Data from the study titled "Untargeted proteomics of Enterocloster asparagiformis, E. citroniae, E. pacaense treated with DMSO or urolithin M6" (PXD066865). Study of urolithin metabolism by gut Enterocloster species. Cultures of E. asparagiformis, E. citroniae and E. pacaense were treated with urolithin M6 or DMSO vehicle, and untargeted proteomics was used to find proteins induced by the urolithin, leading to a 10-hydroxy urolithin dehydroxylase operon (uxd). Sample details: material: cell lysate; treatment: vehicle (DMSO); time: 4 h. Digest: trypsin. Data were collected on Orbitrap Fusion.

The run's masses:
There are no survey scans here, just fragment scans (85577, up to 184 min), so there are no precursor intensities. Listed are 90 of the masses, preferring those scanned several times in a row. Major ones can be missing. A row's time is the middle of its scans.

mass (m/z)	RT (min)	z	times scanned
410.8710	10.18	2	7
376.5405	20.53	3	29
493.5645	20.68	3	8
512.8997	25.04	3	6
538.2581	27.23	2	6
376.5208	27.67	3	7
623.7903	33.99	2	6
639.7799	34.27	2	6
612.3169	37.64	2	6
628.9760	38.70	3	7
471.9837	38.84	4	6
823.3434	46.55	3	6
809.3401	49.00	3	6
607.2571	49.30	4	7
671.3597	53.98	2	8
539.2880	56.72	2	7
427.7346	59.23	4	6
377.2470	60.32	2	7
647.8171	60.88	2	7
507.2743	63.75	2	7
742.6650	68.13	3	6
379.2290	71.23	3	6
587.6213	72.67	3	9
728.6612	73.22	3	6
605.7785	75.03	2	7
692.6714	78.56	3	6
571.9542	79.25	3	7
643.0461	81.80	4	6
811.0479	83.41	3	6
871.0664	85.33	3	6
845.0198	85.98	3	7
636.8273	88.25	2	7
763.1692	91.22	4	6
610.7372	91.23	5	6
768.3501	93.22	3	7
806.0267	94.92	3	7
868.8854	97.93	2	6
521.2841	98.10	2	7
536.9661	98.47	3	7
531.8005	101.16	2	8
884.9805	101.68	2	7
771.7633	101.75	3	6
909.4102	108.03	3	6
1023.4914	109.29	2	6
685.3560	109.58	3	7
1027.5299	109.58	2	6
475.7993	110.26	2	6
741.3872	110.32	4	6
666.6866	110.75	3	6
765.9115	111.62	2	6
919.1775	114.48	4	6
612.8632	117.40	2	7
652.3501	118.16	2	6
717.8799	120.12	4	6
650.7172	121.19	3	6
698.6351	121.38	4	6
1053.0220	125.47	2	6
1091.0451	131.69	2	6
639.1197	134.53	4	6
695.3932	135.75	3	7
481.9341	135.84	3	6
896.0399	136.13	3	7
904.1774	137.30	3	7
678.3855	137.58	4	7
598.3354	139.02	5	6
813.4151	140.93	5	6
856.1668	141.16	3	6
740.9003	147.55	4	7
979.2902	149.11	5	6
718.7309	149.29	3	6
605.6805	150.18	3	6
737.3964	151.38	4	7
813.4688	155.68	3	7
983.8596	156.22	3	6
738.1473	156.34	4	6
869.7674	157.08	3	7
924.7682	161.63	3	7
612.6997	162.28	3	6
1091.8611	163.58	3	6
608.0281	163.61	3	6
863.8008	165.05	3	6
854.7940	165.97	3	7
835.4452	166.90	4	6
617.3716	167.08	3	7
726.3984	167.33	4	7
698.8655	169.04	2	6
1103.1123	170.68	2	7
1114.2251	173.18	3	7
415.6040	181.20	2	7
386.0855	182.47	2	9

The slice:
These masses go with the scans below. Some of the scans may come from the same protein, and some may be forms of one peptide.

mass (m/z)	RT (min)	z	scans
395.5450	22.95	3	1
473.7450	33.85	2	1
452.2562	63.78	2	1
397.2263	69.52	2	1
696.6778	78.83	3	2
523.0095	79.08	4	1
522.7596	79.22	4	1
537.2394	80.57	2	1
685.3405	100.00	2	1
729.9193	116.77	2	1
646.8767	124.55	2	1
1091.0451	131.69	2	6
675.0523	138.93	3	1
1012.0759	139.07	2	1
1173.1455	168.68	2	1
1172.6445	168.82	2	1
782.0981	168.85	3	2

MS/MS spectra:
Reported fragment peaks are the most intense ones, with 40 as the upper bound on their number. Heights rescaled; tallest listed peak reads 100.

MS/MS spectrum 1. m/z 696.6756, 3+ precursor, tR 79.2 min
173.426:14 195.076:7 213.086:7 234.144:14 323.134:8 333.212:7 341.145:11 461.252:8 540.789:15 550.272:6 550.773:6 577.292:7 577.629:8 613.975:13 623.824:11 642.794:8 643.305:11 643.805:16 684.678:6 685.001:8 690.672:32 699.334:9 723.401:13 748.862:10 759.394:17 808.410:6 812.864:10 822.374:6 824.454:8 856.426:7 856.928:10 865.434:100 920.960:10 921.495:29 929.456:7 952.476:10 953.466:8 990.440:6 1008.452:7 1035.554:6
Best candidate: ETQPDGSRHPFDQFIVSK
How sure: 90%
From: Oxidoreductase, short chain dehydrogenase/reductase family protein (CLOSTASPAR_04410, C0D564, [Clostridium] asparagiforme)
Ion assignments:
234.144	y_2
333.212	y_3
540.789	y_9++
759.394	y_13++
865.434	y_15++
577.292	y_15+++
929.456	y_16++
1008.452	b_9
856.426	y_15-H2O++
856.928	y_15-NH3++
213.086	b_2-H2O
341.145	b_3-H2O
990.440	b_9-H2O
812.864	b_14-H2O++
690.672	p-H2O+++
577.629	y_15+++ 13C

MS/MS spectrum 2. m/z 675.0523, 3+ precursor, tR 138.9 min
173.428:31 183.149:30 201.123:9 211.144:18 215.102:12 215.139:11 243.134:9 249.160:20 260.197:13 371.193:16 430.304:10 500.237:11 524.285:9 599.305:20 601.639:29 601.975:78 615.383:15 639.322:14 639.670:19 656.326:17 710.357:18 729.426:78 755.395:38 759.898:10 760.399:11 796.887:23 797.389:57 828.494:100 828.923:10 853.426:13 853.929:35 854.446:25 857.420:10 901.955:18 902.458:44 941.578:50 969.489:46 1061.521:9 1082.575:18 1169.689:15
Best candidate: IEQEVGVVDILVNNAGIIK
How sure: 99%
From: Oxidoreductase, short chain dehydrogenase/reductase family protein (CLOSTASPAR_04410, C0D564, [Clostridium] asparagiforme)
Ion assignments:
260.197	y_2
430.304	y_4
615.383	y_6
729.426	y_7
828.494	y_8
941.578	y_9
1169.689	y_11
243.134	b_2
371.193	b_3
500.237	b_4
599.305	b_5
656.326	b_6
755.395	b_7
969.489	b_9
1082.575	b_10
215.139	a_2
215.102	int. VD

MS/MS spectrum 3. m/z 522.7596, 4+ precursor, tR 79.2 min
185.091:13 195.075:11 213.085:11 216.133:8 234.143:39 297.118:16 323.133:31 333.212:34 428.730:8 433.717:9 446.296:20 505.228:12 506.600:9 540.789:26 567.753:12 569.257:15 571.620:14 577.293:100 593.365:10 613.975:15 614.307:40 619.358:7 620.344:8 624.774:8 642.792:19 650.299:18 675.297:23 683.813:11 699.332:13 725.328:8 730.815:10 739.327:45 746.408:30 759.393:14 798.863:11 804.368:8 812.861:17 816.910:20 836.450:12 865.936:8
Same neutral mass as scan 1, in a different charge state and at about the same time. The peaks in common include scan 1's y_2, y_3, y_9++, y_13++ and y_15+++.
Best candidate: ETQPDGSRHPFDQFIVSK
How sure: 99%
From: Oxidoreductase, short chain dehydrogenase/reductase family protein (CLOSTASPAR_04410, C0D564, [Clostridium] asparagiforme)
Ion assignments:
234.143	y_2
333.212	y_3
446.296	y_4
593.365	y_5
836.450	y_7
540.789	y_9++
759.393	y_13++
506.600	y_13+++
816.910	y_14++
577.293	y_15+++
216.133	y_2-H2O
213.085	b_2-H2O
675.297	b_12-H2O++
739.327	b_13-H2O++
812.861	b_14-H2O++
650.299	int. PDGSRH

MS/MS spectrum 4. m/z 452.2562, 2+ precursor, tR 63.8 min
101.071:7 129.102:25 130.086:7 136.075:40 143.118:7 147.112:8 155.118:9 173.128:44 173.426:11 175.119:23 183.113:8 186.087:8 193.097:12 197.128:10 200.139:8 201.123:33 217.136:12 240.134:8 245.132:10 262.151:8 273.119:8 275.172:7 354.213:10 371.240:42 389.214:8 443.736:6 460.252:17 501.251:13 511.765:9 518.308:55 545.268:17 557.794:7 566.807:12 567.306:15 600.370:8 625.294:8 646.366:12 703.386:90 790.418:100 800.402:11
Best candidate: LSGQFPVR
How sure: 99%
From: Heavy-metal chelation domain-containing protein (WMQ36_00555, A0ABV1D110, Enterocloster hominis)
Ion assignments:
175.119	y_1
371.240	y_3
518.308	y_4
646.366	y_5
703.386	y_6
790.418	y_7
201.123	b_2
354.213	y_3-NH3
183.113	b_2-H2O
240.134	b_3-H2O
173.128	a_2
186.087	int. GQ
197.128	int. PV
273.119	int. SGQ
101.071	immonium Q

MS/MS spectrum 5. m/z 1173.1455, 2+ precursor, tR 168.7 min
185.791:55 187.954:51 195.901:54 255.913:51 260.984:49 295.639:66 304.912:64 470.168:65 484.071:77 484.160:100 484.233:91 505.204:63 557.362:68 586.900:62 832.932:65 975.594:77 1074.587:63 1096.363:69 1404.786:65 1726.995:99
Best candidate: FGGQDLPIIAEDLGFLTPTVLK via the M+1 peak
How sure: 60%
From: 4-alpha-glucanotransferase (malQ, A0ABV1D4Z7, Enterocloster hominis), if the peptide is right
Ion assignments:
557.362	y_5
975.594	y_9
1726.995	y_16
505.204	b_5

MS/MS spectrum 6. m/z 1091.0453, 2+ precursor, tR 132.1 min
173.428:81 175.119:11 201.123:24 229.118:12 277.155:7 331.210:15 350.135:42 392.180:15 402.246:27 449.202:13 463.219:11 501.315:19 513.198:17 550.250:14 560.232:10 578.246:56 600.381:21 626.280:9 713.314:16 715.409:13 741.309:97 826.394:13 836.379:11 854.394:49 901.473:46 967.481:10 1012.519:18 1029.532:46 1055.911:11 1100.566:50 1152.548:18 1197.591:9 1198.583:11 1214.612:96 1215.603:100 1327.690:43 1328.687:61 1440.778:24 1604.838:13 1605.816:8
Best candidate: no confident match

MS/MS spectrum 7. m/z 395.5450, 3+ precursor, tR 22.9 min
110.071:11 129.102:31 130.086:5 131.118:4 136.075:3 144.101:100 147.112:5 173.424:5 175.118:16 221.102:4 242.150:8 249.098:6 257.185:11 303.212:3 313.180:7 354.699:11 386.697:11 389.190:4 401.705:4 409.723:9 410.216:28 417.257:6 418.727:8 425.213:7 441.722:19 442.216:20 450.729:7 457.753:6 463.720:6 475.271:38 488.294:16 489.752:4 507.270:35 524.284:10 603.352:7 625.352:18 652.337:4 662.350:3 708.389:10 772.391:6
Best candidate: no confident match

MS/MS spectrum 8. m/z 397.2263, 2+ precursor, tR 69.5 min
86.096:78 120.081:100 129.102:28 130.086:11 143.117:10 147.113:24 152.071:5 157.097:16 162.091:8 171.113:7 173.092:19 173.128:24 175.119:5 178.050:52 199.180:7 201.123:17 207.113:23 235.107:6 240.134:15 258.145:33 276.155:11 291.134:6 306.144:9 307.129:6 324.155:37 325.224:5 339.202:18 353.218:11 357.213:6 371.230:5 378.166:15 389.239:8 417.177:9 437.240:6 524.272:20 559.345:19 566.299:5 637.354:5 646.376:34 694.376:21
Best candidate: FSGLLEK
How sure: 80%
From: Heavy-metal chelation domain-containing protein (WMQ36_00555, A0ABV1D110, Enterocloster hominis), if the peptide is right
Ion assignments:
147.113	y_1
276.155	y_2
389.239	y_3
559.345	y_5
646.376	y_6
235.107	b_2
129.102	y_1-H2O
130.086	y_1-NH3
258.145	y_2-H2O
371.230	y_3-H2O
207.113	a_2
143.117	int. GL-CO
171.113	int. GL
86.096	immonium L/I
120.081	immonium F

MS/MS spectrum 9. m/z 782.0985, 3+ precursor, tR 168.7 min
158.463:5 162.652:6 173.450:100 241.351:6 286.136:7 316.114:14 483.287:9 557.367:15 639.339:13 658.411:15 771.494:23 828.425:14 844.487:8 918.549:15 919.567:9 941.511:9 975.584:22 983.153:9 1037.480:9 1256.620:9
Best candidate: FGGQDLPIIAEDLGFLTPTVLK
How sure: 90%
From: 4-alpha-glucanotransferase (malQ, A0ABV1D4Z7, Enterocloster hominis)
Ion assignments:
557.367	y_5
658.411	y_6
771.494	y_7
918.549	y_8
975.584	y_9
828.425	b_8
941.511	b_9
1256.620	b_12
316.114	int. AED

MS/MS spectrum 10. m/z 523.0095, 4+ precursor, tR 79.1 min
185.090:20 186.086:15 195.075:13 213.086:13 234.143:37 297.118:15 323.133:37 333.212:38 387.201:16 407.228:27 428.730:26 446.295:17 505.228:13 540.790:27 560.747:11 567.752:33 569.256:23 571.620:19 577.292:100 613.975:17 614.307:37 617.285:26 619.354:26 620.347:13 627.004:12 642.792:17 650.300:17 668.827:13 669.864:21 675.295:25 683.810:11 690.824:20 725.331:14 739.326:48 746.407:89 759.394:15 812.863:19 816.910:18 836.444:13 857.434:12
Best candidate: ETQPDGSRHPFDQFIVSK via the M+1 peak
How sure: 90%
From: Oxidoreductase, short chain dehydrogenase/reductase family protein (CLOSTASPAR_04410, C0D564, [Clostridium] asparagiforme)
Ion assignments:
234.143	y_2
333.212	y_3
446.295	y_4
836.444	y_7
540.790	y_9++
759.394	y_13++
816.910	y_14++
577.292	y_15+++
213.086	b_2-H2O
675.295	b_12-H2O++
739.326	b_13-H2O++
812.863	b_14-H2O++
650.300	int. PDGSRH

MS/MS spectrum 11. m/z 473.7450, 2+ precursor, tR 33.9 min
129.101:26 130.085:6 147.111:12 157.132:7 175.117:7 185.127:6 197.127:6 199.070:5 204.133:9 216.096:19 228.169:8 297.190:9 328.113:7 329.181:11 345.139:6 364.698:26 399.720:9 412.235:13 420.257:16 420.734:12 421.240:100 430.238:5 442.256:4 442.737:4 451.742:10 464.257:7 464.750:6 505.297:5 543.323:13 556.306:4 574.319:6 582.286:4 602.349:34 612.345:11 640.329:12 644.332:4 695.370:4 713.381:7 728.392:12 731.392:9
Best candidate: TNEPSTLGK
How sure: 99%
From: 4-alpha-glucanotransferase (malQ, A0ABV1D4Z7, Enterocloster hominis)
Ion assignments:
147.111	y_1
204.133	y_2
505.297	y_5
602.349	y_6
731.392	y_7
216.096	b_2
345.139	b_3
129.101	y_1-H2O
130.085	y_1-NH3
713.381	y_7-H2O
199.070	b_2-NH3
328.113	b_3-NH3

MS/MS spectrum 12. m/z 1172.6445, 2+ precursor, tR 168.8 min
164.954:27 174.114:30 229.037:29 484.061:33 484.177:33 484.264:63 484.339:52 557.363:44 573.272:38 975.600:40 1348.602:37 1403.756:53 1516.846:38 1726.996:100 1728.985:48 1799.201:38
Best candidate: FGGQDLPIIAEDLGFLTPTVLK
How sure: 60%
From: 4-alpha-glucanotransferase (malQ, A0ABV1D4Z7, Enterocloster hominis), if the peptide is right
Ion assignments:
557.363	y_5
975.600	y_9
1403.756	y_13
1516.846	y_14
1726.996	y_16

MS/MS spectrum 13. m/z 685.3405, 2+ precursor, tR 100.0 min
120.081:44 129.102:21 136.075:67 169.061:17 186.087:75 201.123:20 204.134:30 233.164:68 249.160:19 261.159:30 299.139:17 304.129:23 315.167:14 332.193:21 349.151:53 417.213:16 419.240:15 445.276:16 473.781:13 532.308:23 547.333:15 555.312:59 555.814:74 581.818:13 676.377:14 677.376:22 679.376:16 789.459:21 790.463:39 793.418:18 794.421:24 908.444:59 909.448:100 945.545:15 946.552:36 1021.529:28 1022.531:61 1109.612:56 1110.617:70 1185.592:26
Best candidate: ANYLDNFSLQGK
How sure: 99%
From: Oxidoreductase, short chain dehydrogenase/reductase family protein (CLOSTASPAR_04410, C0D564, [Clostridium] asparagiforme)
Ion assignments:
204.134	y_2
332.193	y_3
445.276	y_4
532.308	y_5
679.376	y_6
793.418	y_7
908.444	y_8
1021.529	y_9
186.087	b_2
349.151	b_3
129.102	y_1-H2O
315.167	y_3-NH3
169.061	b_2-NH3
120.081	immonium F
136.075	immonium Y
Apparently also in the isolation window: FIYGVLEKPFR (2+, m/z 684.89): b_2 261.159, y_3 419.240, y_4 547.333, y_5 676.377, y_6 789.459, y_8 945.545

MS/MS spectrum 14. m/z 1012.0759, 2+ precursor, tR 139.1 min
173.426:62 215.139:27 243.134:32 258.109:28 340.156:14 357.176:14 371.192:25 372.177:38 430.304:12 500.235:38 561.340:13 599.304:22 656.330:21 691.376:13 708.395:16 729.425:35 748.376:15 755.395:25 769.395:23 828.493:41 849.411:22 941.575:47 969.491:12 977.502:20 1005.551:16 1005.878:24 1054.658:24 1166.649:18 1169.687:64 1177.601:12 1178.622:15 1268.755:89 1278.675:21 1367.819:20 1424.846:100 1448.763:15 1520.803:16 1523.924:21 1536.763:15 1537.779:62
The same neutral mass as scan 2, in a different charge state and at about the same time. Shared peaks include that scan's b_6, b_7, b_9, y_4, y_7, y_8, y_9 and y_11.
Best candidate: IEQEVGVVDILVNNAGIIK
How sure: 99%
From: Oxidoreductase, short chain dehydrogenase/reductase family protein (CLOSTASPAR_04410, C0D564, [Clostridium] asparagiforme)
Ion assignments:
430.304	y_4
729.425	y_7
828.493	y_8
941.575	y_9
1054.658	y_10
1169.687	y_11
1268.755	y_12
1367.819	y_13
1424.846	y_14
1523.924	y_15
243.134	b_2
371.192	b_3
500.235	b_4
599.304	b_5
656.330	b_6
755.395	b_7
969.491	b_9
1178.622	b_11-NH3
215.139	a_2
258.109	int. EQ
357.176	int. QEV

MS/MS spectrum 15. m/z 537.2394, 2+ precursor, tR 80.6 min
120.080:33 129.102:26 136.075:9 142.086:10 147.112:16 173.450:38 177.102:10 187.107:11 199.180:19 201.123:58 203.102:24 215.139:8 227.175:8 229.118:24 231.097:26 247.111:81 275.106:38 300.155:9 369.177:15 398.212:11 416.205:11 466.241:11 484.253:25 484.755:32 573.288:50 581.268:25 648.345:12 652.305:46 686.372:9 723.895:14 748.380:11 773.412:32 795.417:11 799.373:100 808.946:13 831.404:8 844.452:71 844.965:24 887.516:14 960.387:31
Best candidate: IC[+58.0055]FADRYQ
How sure: 45%
Lower-ranked matches: LC[+58.0055]FADRYQ - 45%
From: Heavy-metal chelation domain-containing protein (WMQ36_00555, A0ABV1D110, Enterocloster hominis)
Ion assignments, taking the likeliest candidate:
466.241	y_3
581.268	y_4
652.305	y_5
799.373	y_6
960.387	y_7
275.106	b_2
247.111	a_2
120.080	immonium F
136.075	immonium Y

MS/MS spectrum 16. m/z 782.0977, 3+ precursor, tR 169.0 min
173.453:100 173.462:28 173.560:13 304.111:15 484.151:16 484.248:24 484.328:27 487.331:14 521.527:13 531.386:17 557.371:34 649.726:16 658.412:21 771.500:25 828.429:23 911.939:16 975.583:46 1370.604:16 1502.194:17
The same precursor as scan 9 and at about the same time. Recurring here: that scan's b_8, y_5, y_6, y_7 and y_9.
Best candidate: FGGQDLPIIAEDLGFLTPTVLK
How sure: 60%
From: 4-alpha-glucanotransferase (malQ, A0ABV1D4Z7, Enterocloster hominis), if the peptide is right
Ion assignments:
557.371	y_5
658.412	y_6
771.500	y_7
975.583	y_9
828.429	b_8

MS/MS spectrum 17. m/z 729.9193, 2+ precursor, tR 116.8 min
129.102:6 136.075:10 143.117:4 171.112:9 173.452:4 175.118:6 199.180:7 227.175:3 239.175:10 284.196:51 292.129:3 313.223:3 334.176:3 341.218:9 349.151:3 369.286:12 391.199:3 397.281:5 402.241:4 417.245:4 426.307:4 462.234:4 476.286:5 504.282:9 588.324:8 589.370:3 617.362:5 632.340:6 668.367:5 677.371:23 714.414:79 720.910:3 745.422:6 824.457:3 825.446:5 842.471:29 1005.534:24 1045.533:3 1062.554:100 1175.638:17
Best candidate: IGLIGYQPSLLER
How sure: 99%
From: Heavy-metal chelation domain-containing protein (WMQ36_00555, A0ABV1D110, Enterocloster hominis)
Ion assignments:
175.118	y_1
417.245	y_3
714.414	y_6
1005.534	y_8
1062.554	y_9
1175.638	y_10
588.324	y_10++
171.112	b_2
284.196	b_3
397.281	b_4
617.362	b_6
745.422	b_7
842.471	b_8
1045.533	y_9-NH3
824.457	b_8-H2O
825.446	b_8-NH3
143.117	a_2
369.286	a_4
589.370	a_6
720.910	p-H2O++
199.180	int. LI-CO
227.175	int. LI
292.129	int. YQ
334.176	int. IGY
341.218	int. GLIG
349.151	int. GYQ
462.234	int. IGYQ
136.075	immonium Y

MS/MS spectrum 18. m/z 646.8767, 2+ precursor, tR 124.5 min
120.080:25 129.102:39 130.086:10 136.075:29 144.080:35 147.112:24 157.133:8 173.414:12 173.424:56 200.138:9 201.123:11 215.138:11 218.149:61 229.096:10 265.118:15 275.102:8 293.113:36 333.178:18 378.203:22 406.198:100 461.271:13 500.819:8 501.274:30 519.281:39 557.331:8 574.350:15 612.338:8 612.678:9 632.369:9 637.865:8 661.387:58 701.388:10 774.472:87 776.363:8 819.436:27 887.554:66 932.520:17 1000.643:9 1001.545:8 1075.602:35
Best candidate: IYELLSTVGLGK
How sure: 90%
From: ABC transporter, ATP-binding protein (CLOSTASPAR_02594, C0D013, [Clostridium] asparagiforme)
Ion assignments:
147.112	y_1
574.350	y_6
661.387	y_7
774.472	y_8
887.554	y_9
406.198	b_3
519.281	b_4
632.369	b_5
129.102	y_1-H2O
130.086	y_1-NH3
557.331	y_6-NH3
501.274	b_4-H2O
701.388	b_6-H2O
378.203	a_3
637.865	p-H2O++
201.123	int. LS
265.118	int. YE-CO
275.102	int. YE-H2O
293.113	int. YE
136.075	immonium Y

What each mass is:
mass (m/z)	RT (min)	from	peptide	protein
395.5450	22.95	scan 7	no label	-
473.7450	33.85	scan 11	TNEPSTLGK	malQ
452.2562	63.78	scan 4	LSGQFPVR	Heavy-metal chelation domain-containing protein (A0ABV1D110)
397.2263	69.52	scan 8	FSGLLEK (uncertain)	Heavy-metal chelation domain-containing protein (A0ABV1D110), if the peptide is right
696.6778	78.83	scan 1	ETQPDGSRHPFDQFIVSK	Oxidoreductase, short chain dehydrogenase/reductase family protein (C0D564)
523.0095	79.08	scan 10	ETQPDGSRHPFDQFIVSK via the M+1 peak	Oxidoreductase, short chain dehydrogenase/reductase family protein (C0D564)
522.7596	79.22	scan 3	ETQPDGSRHPFDQFIVSK	Oxidoreductase, short chain dehydrogenase/reductase family protein (C0D564)
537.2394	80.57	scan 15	IC[+58.0055]FADRYQ (I or L uncertain)	Heavy-metal chelation domain-containing protein (A0ABV1D110)
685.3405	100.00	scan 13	ANYLDNFSLQGK	Oxidoreductase, short chain dehydrogenase/reductase family protein (C0D564)
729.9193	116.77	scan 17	IGLIGYQPSLLER	Heavy-metal chelation domain-containing protein (A0ABV1D110)
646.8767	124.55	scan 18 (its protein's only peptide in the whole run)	IYELLSTVGLGK	ABC transporter, ATP-binding protein (C0D013) (rests on one peptide)
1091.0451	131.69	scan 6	no label	-
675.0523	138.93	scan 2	IEQEVGVVDILVNNAGIIK	Oxidoreductase, short chain dehydrogenase/reductase family protein (C0D564)
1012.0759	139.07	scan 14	IEQEVGVVDILVNNAGIIK	Oxidoreductase, short chain dehydrogenase/reductase family protein (C0D564)
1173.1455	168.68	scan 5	FGGQDLPIIAEDLGFLTPTVLK via the M+1 peak (uncertain)	malQ, if the peptide is right
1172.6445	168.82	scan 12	FGGQDLPIIAEDLGFLTPTVLK (uncertain)	malQ, if the peptide is right
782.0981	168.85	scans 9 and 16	FGGQDLPIIAEDLGFLTPTVLK	malQ

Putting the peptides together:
- Scans 1, 2, 3, 10, 13 and 14: 3 peptides of Oxidoreductase, short chain dehydrogenase/reductase family protein (CLOSTASPAR_04410, C0D564, [Clostridium] asparagiforme). These scans cover residues 2-13, 83-101 and 204-221 of its 268 residues.
- Scans 4, 15 and 17: 3 peptides of Heavy-metal chelation domain-containing protein (WMQ36_00555, A0ABV1D110, Enterocloster hominis). These scans cover residues 150-170 and 248-255 of its 255 residues. Scan 8 may belong here too.
- Scans 9 and 11: 2 peptides of 4-alpha-glucanotransferase (malQ, A0ABV1D4Z7, Enterocloster hominis). These scans cover residues 336-357 and 464-472 of its 507 residues. Scans 5, 12 and 16 may belong here too.